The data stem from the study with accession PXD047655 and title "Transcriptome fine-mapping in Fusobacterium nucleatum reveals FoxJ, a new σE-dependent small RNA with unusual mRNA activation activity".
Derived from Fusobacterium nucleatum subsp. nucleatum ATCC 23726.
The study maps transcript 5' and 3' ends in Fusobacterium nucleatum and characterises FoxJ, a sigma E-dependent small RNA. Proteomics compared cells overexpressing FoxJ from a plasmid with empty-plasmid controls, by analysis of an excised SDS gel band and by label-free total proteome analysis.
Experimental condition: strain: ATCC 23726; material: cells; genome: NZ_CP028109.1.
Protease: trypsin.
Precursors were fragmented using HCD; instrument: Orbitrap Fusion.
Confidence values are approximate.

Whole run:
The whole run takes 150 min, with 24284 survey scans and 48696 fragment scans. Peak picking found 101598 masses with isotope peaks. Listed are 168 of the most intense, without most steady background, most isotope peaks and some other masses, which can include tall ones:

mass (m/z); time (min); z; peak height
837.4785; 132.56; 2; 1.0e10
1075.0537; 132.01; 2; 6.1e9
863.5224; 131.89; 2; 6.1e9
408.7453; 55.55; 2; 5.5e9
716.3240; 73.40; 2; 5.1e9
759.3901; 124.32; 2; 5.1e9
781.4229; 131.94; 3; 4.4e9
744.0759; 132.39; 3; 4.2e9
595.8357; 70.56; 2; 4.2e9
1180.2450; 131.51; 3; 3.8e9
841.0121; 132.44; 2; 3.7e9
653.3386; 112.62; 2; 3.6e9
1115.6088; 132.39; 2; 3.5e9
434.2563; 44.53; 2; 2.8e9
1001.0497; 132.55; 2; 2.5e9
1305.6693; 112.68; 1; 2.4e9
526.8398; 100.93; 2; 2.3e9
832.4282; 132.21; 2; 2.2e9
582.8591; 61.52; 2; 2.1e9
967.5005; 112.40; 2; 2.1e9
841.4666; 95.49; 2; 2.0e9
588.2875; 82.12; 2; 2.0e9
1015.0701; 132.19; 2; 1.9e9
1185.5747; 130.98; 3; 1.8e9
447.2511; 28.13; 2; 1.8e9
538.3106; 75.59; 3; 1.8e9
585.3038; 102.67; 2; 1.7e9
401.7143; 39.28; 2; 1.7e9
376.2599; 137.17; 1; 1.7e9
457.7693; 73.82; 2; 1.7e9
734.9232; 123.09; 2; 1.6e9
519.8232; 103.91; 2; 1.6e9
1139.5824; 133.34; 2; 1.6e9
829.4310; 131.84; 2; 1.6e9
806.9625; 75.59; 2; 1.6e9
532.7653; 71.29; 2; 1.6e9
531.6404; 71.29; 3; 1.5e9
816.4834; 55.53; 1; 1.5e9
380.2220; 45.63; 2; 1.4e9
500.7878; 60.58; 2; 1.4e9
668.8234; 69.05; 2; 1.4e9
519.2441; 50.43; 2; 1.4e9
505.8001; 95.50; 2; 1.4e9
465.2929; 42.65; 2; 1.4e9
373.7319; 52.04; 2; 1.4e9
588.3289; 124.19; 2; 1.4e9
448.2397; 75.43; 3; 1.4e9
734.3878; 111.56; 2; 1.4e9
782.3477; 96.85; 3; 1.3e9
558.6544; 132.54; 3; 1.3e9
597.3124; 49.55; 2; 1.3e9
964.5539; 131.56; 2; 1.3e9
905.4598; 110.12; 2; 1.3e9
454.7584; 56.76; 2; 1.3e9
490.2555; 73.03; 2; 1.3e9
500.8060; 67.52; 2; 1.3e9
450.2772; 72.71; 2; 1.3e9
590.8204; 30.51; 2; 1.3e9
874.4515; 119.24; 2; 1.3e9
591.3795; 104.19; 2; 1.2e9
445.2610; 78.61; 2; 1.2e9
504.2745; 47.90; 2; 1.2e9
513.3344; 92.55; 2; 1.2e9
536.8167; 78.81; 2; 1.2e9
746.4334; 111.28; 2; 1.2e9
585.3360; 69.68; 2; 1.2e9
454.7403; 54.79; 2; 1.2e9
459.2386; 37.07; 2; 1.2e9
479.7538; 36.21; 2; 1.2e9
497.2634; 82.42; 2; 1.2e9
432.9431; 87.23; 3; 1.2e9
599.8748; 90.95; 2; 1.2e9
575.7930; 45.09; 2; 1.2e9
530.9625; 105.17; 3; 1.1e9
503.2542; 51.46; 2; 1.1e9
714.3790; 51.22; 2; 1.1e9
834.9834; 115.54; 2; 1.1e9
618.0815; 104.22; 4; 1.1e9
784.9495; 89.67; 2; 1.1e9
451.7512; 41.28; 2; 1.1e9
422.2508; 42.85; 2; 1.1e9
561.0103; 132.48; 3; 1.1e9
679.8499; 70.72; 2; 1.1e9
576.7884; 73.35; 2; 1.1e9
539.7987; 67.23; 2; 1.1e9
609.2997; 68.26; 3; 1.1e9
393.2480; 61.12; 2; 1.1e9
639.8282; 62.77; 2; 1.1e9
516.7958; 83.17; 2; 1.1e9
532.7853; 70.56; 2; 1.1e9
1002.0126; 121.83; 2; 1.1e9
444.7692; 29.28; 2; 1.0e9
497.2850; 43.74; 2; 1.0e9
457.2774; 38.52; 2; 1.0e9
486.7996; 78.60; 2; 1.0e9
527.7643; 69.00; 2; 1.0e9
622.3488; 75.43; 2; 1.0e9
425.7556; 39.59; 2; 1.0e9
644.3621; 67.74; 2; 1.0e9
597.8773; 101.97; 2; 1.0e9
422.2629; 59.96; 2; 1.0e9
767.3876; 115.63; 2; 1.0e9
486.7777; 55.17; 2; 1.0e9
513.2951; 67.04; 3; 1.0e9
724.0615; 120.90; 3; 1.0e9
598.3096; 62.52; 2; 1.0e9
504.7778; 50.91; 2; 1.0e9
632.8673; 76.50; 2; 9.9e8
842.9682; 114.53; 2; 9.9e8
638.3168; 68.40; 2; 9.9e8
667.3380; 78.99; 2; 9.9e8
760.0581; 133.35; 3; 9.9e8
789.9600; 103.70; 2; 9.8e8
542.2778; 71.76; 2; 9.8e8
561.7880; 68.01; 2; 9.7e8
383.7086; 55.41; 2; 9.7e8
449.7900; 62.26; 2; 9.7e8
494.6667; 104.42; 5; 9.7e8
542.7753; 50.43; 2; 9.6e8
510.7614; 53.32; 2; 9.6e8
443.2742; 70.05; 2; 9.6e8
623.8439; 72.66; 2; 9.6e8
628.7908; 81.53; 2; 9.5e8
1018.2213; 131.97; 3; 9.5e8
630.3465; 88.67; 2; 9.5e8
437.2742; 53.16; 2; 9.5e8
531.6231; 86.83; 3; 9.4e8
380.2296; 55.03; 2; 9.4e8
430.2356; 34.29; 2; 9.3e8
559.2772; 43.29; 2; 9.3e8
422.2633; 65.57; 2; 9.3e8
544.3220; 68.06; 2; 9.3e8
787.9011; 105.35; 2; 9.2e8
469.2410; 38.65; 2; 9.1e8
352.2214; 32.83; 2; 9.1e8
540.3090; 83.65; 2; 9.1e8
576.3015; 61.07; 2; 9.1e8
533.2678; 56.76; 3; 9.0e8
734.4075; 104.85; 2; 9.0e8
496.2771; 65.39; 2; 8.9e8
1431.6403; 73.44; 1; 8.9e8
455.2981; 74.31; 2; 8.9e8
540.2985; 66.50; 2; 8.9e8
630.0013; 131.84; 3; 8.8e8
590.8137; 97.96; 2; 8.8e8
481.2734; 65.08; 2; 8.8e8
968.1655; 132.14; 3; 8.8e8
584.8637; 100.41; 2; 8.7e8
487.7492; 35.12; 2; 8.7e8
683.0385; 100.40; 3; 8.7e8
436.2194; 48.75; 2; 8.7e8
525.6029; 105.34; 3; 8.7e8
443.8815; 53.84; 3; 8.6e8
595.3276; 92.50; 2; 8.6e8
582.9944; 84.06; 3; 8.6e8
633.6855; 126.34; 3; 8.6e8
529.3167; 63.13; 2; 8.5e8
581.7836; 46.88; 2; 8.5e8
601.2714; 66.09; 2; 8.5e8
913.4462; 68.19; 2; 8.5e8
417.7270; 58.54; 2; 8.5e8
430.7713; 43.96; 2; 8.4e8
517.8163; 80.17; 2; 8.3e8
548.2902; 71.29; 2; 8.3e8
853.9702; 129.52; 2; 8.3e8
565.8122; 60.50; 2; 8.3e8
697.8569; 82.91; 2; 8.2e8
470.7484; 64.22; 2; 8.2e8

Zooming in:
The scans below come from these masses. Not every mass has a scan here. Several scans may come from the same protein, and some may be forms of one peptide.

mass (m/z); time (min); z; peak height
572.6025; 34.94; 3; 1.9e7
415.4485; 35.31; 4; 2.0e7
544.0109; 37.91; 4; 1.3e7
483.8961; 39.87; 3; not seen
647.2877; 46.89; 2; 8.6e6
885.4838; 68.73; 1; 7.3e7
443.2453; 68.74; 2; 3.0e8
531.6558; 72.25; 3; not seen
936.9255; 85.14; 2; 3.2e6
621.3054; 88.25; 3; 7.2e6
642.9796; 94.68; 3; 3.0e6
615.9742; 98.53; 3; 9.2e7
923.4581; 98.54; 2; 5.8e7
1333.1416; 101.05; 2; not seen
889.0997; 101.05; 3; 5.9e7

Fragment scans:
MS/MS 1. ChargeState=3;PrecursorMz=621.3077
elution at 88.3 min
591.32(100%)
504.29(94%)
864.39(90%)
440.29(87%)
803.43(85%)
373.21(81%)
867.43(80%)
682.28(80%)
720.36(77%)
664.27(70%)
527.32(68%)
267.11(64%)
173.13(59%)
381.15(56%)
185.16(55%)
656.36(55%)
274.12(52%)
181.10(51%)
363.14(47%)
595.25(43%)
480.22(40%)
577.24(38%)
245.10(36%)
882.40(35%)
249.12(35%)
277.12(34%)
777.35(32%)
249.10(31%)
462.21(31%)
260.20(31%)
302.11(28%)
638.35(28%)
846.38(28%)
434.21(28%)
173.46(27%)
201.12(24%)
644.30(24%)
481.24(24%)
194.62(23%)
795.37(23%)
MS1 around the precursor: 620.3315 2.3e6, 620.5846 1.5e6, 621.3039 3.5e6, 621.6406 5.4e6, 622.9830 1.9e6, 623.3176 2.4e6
Call: EHNVDSISLFESPM(ox)LK [high, 99%]
Fragment matches: internal-SI-CO (173.13); internal-SI (201.12); internal-PM(ox) (245.10); b2-H2O (249.10); internal-FE-CO (249.12); y2 (260.20); b2 (267.11); internal-FE (277.12); b3-H2O (363.14); b3 (381.15); y7++ (434.21); y4-CH4SO (440.29); b4-H2O (462.21); b4 (480.22); y4 (504.29); y5-CH4SO (527.32); b5-H2O (577.24); y5 (591.32); b5 (595.25); y6-CH4SO (656.36); b6-H2O (664.27); b6 (682.28); y6 (720.36); b7-H2O (777.35); b7 (795.37); y7-CH4SO (803.43); b8-H2O (864.39); y7 (867.43); b8 (882.40)

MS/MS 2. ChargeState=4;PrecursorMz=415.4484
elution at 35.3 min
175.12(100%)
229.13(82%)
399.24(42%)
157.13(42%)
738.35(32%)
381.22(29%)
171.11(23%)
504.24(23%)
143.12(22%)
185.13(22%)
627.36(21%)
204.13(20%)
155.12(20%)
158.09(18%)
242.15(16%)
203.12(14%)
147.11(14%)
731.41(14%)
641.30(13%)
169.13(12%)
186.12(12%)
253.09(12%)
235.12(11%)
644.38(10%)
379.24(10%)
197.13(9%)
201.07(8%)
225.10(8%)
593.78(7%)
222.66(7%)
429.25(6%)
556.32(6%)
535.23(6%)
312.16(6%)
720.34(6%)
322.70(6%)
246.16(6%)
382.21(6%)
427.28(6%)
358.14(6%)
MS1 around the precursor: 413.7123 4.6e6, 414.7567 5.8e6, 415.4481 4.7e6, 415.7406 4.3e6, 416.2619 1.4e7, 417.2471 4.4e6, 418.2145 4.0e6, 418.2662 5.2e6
Call: GAVMNPVDHPHGGGEGK [fairly high, 90%]
Fragment matches: y1 (147.11); y2-H2O (186.12); y2 (204.13); y6 (504.24); y12++ (593.78); y7 (641.30); y8-H2O (720.34); y8 (738.35)

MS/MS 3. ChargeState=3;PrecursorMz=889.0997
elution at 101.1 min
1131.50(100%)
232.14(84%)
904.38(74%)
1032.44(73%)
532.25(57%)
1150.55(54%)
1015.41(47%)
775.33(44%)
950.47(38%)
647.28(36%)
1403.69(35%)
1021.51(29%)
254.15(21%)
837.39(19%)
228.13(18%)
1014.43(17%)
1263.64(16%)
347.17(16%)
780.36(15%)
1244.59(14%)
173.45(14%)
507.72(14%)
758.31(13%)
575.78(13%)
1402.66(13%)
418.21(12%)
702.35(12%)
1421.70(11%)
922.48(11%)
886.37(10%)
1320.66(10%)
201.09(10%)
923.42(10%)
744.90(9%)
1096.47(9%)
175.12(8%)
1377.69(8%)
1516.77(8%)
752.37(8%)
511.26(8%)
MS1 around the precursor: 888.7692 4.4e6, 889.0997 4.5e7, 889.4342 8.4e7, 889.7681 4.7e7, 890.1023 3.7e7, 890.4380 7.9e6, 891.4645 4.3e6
Call: GGLSEAQHGIAELGTIVQEQDNADGR [high, 99%]
Fragment matches: y1 (175.12); internal-EA (201.09); b3 (228.13); y2 (232.14); y3 (347.17); y4 (418.21); y9-H2O++ (507.72); b11++ (511.26); y5 (532.25); b12++ (575.78); y6 (647.28); b15-H2O++ (702.35); a8 (752.37); y7-NH3 (758.31); y7 (775.33); b8 (780.36); b9 (837.39); y8-H2O (886.37); y8 (904.38); a10 (922.48); b10 (950.47); y9-H2O (1014.43); y9-NH3 (1015.41); b11 (1021.51); y9 (1032.44); y10 (1131.50); b12 (1150.55); y11 (1244.59); b13 (1263.64); b14 (1320.66); y13 (1402.66); b15-H2O (1403.69); b15 (1421.70); b16-H2O (1516.77)

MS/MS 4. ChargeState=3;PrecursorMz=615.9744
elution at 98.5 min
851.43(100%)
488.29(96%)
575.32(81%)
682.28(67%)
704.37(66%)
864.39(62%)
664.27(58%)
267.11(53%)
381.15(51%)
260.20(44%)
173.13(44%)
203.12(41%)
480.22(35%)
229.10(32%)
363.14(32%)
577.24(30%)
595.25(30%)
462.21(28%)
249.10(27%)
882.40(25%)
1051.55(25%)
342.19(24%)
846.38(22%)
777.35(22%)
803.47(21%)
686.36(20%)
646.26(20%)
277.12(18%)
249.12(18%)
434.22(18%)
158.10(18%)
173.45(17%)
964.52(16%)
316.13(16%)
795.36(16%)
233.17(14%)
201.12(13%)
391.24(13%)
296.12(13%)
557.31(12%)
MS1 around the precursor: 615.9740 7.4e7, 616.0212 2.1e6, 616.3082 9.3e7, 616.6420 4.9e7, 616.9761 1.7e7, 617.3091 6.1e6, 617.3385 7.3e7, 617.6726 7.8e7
Compared with scan 1, this peptide measures about 16.00 Da lighter. Recurring here: scan 1's b2, b3, b4, b5, b6, b7, b8 and y2. Shifted by that mass: that scan's y4 to 488.29, y5 to 575.32, y6 to 704.37, y7 to 851.43.
Call: EHNVDSISLFESPMLK [high, 99%]
Fragment matches: internal-SI-CO (173.13); internal-SI (201.12); internal-PM (229.10); b2-H2O (249.10); internal-FE-CO (249.12); y2 (260.20); b2 (267.11); internal-FE (277.12); internal-SPM (316.13); internal-PML (342.19); b3-H2O (363.14); b3 (381.15); y3 (391.24); b4-H2O (462.21); b4 (480.22); y4 (488.29); y5-H2O (557.31); y5 (575.32); b5-H2O (577.24); b5 (595.25); b6-H2O (664.27); b6 (682.28); y6-H2O (686.36); y6 (704.37); b7-H2O (777.35); b7 (795.36); y7 (851.43); b8-H2O (864.39); b8 (882.40); y8 (964.52); y9 (1051.55)

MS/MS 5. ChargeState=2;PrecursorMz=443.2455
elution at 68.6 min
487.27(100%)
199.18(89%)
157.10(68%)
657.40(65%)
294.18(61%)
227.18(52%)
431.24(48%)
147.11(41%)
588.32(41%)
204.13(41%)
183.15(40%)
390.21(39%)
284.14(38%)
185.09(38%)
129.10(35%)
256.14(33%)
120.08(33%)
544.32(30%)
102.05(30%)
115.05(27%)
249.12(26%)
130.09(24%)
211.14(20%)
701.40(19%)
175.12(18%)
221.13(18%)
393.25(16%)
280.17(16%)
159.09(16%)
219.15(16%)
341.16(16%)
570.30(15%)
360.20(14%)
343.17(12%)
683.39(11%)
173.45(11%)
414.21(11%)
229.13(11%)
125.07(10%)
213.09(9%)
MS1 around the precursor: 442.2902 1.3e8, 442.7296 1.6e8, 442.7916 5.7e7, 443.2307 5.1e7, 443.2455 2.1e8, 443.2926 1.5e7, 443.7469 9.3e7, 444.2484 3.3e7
Call: SPLTPWGK [high, 99%]
Fragment matches: y1-H2O (129.10); y1-NH3 (130.09); y1 (147.11); a2 (157.10); W immonium (159.09); b2 (185.09); y2 (204.13); b3-H2O (280.17); internal-PWG (341.16); y3 (390.21); y4 (487.27); y5-H2O (570.30); y5 (588.32); y6-H2O (683.39); y6 (701.40)

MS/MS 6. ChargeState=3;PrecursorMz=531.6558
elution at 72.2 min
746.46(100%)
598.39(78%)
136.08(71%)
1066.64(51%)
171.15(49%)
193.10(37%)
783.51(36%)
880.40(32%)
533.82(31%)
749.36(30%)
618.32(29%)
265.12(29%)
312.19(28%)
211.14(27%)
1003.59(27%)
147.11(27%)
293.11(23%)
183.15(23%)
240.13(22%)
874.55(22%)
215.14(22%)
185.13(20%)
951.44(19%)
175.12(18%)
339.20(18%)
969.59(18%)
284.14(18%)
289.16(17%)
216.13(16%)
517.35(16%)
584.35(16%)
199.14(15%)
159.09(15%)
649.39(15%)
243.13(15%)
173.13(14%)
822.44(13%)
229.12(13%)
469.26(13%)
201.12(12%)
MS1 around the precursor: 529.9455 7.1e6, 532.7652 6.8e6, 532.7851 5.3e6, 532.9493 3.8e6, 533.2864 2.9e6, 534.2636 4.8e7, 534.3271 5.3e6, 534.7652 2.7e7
Call: KSPLTPWGKPALGIK [high, 99%]
Fragment matches: y1 (147.11); W immonium (159.09); b2 (216.13); internal-PLT (312.19); internal-PALG (339.20); internal-PWGK (469.26); y10++ (533.82); y11++ (584.35); y6 (598.39); y8 (783.51); y9 (969.59); y10 (1066.64)

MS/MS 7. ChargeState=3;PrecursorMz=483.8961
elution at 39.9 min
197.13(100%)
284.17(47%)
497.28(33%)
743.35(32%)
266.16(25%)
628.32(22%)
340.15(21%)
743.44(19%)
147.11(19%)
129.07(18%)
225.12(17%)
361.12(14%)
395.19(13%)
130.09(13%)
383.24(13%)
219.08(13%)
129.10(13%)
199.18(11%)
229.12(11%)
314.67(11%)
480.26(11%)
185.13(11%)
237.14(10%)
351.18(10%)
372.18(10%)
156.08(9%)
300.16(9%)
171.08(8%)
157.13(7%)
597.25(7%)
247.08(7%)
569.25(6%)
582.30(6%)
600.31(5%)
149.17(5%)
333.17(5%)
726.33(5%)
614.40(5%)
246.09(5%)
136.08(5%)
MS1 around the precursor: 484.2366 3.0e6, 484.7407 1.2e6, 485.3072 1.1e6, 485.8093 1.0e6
Call: RNLESVNGNC(cam)MR [low, 60%]
Fragment matches: b5-H2O (582.30); b5 (600.31)

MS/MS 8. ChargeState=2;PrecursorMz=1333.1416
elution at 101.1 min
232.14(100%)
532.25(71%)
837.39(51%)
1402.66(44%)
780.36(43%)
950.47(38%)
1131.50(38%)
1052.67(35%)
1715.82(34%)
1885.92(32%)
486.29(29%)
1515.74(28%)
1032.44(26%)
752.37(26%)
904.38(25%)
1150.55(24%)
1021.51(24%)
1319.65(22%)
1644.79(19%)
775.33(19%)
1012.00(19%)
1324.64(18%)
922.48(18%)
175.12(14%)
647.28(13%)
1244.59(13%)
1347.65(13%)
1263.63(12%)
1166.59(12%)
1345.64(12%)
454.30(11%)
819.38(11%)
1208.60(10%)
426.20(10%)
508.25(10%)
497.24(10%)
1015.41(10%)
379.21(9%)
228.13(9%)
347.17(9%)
Same neutral mass as scan 3, in a different charge state and at about the same time. Recurring here: that scan's y5, y6, y7, y8, y9, y10, y11 and y13.
Call: GGLSEAQHGIAELGTIVQEQDNADGR [high, 99%]
Fragment matches: y1 (175.12); b3 (228.13); y2 (232.14); y3 (347.17); internal-HGIA (379.21); b5-H2O (426.20); b6-H2O (497.24); y5 (532.25); y6 (647.28); a8 (752.37); y7 (775.33); b8 (780.36); b9-H2O (819.38); b9 (837.39); y8 (904.38); a10 (922.48); b10 (950.47); y19++ (1012.00); y9-NH3 (1015.41); b11 (1021.51); y9 (1032.44); y10 (1131.50); b12 (1150.55); y11 (1244.59); b13 (1263.63); parent-NH3++ (1324.64); y12 (1345.64); y13 (1402.66); y14 (1515.74); y15 (1644.79); y16 (1715.82); y18 (1885.92)

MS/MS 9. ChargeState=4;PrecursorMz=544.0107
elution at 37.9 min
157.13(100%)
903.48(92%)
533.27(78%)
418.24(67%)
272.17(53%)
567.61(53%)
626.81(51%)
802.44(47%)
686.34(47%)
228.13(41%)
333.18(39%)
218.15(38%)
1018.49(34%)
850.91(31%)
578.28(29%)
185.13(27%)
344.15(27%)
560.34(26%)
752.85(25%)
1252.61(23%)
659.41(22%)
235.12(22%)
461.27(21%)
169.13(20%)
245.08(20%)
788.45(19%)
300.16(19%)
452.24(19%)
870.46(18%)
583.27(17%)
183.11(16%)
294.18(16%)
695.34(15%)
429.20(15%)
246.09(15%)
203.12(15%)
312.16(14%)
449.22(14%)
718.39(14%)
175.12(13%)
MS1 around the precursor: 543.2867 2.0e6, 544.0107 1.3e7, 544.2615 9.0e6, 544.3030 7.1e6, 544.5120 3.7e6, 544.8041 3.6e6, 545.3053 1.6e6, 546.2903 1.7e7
Compared with scan 2, the neutral mass is about 514.25 Da heavier. Moved by the same mass, divided by the ion's charge: that scan's y2 to 718.39 (y7 here), y8 to 1252.61 (y13 here), y12++ to 850.91 (y17++ here).
Call: GAVMNPVDHPHGGGEGKN(deam)SVGR [high, 99%]
Fragment matches: y1 (175.12); b3 (228.13); internal-HP (235.12); internal-MN (246.09); internal-PVD (312.16); y4 (418.24); internal-HPHG (429.20); internal-PVDH (449.22); y5 (533.27); y17+++ (567.61); y13++ (626.81); y14-H2O++ (686.34); y14++ (695.34); y7 (718.39); y15++ (752.85); y17++ (850.91); y13 (1252.61)

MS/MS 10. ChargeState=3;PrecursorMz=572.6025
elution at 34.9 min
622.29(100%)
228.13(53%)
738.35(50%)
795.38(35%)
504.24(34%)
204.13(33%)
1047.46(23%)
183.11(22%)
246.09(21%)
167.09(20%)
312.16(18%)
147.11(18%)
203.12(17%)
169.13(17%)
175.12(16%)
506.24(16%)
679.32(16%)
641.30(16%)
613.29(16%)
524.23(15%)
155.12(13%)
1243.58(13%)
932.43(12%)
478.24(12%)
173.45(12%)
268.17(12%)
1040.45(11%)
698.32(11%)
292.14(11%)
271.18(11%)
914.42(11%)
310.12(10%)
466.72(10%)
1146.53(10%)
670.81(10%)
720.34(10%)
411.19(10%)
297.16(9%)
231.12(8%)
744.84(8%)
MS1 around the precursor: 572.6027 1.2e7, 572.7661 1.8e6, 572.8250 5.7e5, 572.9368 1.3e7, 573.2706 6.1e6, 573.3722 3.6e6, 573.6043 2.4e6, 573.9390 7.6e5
Relative to scan 2, this peptide measures about 57.02 Da heavier. Shared peaks include scan 2's y1, y2, y6, y7 and y8. Shifted by that mass, divided by the ion's charge: that scan's y12++ to 622.29.
Call: GAVMNPVDH(cam)PHGGGEGK [medium, 70%]
Fragment matches: y1 (147.11); y3++ (167.09); internal-VM-CO (203.12); y2 (204.13); b3 (228.13); internal-VM (231.12); internal-MN (246.09); internal-H(cam)P (292.14); internal-DH(cam) (310.12); internal-PVD (312.16); y9++ (466.72); y6 (504.24); internal-PVDH(cam) (506.24); y10++ (524.23); y12-H2O++ (613.29); y12++ (622.29); y7 (641.30); y13-NH3++ (670.81); y13++ (679.32); y8-H2O (720.34); y8 (738.35); y14++ (744.84); y9-H2O (914.42); y9 (932.43); y10 (1047.46); y11 (1146.53); y12 (1243.58)

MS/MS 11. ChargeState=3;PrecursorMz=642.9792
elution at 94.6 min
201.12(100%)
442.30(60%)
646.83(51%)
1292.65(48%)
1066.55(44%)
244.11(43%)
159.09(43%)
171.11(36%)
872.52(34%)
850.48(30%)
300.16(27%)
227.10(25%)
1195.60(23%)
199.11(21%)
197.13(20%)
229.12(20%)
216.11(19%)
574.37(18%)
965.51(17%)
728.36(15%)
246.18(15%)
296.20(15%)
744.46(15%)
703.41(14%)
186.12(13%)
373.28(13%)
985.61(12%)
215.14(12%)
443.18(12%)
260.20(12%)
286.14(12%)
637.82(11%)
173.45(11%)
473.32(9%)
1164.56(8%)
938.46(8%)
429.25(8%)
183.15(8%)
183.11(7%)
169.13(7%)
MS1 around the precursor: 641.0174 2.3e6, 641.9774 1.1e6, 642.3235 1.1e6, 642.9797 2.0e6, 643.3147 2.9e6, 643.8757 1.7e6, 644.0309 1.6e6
Call: DLGWYPETDFETGIRK [high, 99%]
Fragment matches: W immonium (159.09); internal-PE-CO (199.11); a2 (201.12); internal-GW-CO (216.11); internal-PE (227.10); b2 (229.12); internal-GW (244.11); b3 (286.14); internal-PETD (443.18); y4 (473.32); y5 (574.37); y11-H2O++ (637.82); y11++ (646.83); y6 (703.41); y12++ (728.36); y7 (850.48); y8 (965.51); y9 (1066.55); y10 (1195.60); y11 (1292.65)
Apparently also in the isolation window: GIELGAGNSILIK (2+), giving b2 (171.11); y2 (260.20); b3 (300.16); y3 (373.28); y7 (744.46); y9 (872.52); y10 (985.61)

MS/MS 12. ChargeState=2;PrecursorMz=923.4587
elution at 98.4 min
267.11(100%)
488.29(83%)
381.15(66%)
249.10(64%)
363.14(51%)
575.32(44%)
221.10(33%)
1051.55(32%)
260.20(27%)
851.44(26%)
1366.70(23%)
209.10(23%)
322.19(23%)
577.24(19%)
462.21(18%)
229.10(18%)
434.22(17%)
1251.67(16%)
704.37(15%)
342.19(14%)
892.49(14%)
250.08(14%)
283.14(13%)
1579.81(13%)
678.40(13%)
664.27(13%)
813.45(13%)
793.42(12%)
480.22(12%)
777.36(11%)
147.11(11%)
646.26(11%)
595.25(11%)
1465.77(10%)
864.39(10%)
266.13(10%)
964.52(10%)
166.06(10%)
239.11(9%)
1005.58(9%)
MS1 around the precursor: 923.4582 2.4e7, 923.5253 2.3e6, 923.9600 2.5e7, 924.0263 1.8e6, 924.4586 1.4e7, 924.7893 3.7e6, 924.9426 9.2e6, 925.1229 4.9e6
The same neutral mass as scan 4, at another charge and at about the same time. The peaks in common include that scan's b5, y2, y4, y5, y6, y7, y8 and y9.
Call: EHNVDSISLFESPMLK [high, 99%]
Fragment matches: y1 (147.11); internal-PM (229.10); a2 (239.11); b2-H2O (249.10); y2 (260.20); b2 (267.11); internal-PML (342.19); b3-H2O (363.14); b3 (381.15); b4-H2O (462.21); b4 (480.22); y4 (488.29); y5 (575.32); b5-H2O (577.24); b5 (595.25); b6-H2O (664.27); y6 (704.37); b7-H2O (777.36); y7 (851.44); b8-H2O (864.39); y8 (964.52); y9 (1051.55); y11 (1251.67); y12 (1366.70); y13 (1465.77); y14 (1579.81)
Apparently also in the isolation window: FYEENC(cam)LVDQIYVR (2+), giving y5 (678.40); y6 (793.42); y7 (892.49); y8 (1005.58)

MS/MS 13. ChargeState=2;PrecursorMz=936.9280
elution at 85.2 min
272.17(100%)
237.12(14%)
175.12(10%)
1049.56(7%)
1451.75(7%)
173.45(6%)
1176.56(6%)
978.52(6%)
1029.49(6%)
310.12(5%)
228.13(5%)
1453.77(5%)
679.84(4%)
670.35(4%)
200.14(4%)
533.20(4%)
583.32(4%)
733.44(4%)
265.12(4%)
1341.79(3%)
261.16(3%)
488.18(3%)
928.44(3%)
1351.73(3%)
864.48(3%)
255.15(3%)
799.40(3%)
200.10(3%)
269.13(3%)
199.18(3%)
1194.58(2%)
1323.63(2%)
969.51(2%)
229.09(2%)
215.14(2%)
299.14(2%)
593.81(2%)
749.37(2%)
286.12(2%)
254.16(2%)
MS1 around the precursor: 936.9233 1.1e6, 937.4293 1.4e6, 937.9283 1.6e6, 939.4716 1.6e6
Call: TYGNNFFTEESPVDPR [high, 99%]
Fragment matches: y1 (175.12); internal-NN (229.09); a2 (237.12); y2-H2O (254.16); y2-NH3 (255.15); b2 (265.12); y2 (272.17); internal-GNN (286.12); b5-NH3 (533.20); y5 (583.32); y6 (670.35); y7 (799.40); y8 (928.44); y9 (1029.49); y10 (1176.56); y11 (1323.63)

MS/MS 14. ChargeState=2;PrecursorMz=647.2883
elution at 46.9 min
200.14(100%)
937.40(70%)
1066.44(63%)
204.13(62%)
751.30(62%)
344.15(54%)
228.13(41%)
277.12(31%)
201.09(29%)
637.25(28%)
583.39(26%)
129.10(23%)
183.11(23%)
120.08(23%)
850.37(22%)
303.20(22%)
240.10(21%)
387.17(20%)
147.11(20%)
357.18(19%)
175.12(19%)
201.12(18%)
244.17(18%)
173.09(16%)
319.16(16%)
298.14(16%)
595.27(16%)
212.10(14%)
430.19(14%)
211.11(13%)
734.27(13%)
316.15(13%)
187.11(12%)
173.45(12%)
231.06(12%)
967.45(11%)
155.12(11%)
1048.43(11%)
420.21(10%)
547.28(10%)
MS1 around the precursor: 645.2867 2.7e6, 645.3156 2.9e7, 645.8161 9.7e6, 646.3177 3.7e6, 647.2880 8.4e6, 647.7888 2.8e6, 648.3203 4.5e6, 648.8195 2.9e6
Call: NLESVNGNC(cam)MR [high, 99%]
Fragment matches: y1 (175.12); internal-SV (187.11); a2 (200.14); b2-NH3 (211.11); b2 (228.13); internal-ESV-H2O (298.14); internal-ESV (316.15); b3 (357.18); internal-ESVN (430.19); y5 (637.25); y6-NH3 (734.27); y6 (751.30); y7 (850.37); y8 (937.40); y9-H2O (1048.43); y9 (1066.44)

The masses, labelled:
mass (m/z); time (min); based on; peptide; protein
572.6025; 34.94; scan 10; GAVMNPVDH(cam)PHGGGEGK (uncertain); rplB, if the peptide is right
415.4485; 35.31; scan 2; GAVMNPVDHPHGGGEGK; rplB
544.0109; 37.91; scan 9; GAVMNPVDHPHGGGEGKN(deam)SVGR; rplB
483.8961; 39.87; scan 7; RNLESVNGNC(cam)MR (uncertain); Iron-sulfur cluster-binding protein (Q8RIN2), if the peptide is right
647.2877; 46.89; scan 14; NLESVNGNC(cam)MR; Iron-sulfur cluster-binding protein (Q8RIN2)
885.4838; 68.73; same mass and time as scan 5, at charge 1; SPLTPWGK; rplB
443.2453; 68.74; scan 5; SPLTPWGK; rplB
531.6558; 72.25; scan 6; KSPLTPWGKPALGIK; rplB
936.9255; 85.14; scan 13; TYGNNFFTEESPVDPR; rfbB
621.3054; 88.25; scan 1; EHNVDSISLFESPM(ox)LK; Iron-sulfur cluster-binding protein (Q8RIN2)
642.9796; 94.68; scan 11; DLGWYPETDFETGIRK; rfbB
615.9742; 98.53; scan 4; EHNVDSISLFESPMLK; Iron-sulfur cluster-binding protein (Q8RIN2)
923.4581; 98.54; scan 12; EHNVDSISLFESPMLK; Iron-sulfur cluster-binding protein (Q8RIN2)
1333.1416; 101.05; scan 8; GGLSEAQHGIAELGTIVQEQDNADGR; a variant or close relative of Iron-sulfur cluster-binding protein (Q8RIN2)
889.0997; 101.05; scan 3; GGLSEAQHGIAELGTIVQEQDNADGR; a variant or close relative of Iron-sulfur cluster-binding protein (Q8RIN2)

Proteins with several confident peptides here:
- Scans 1, 3, 4, 8, 12 and 14: 3 peptides of Iron-sulfur cluster-binding protein (FN1539, Q8RIN2) or of its close relatives. Scan 7 may belong here too.
- Scans 2, 5, 6 and 9: 4 peptides of Large ribosomal subunit protein uL2 (rplB, Q8RIF8). These scans cover residues 222-258 of its 276 residues. Scan 10 may belong here too.
- Scans 11 and 13: 2 peptides of dTDP-glucose 4,6-dehydratase (rfbB, D5RFF1). These scans cover residues 177-192 and 354-369 of its 400 residues.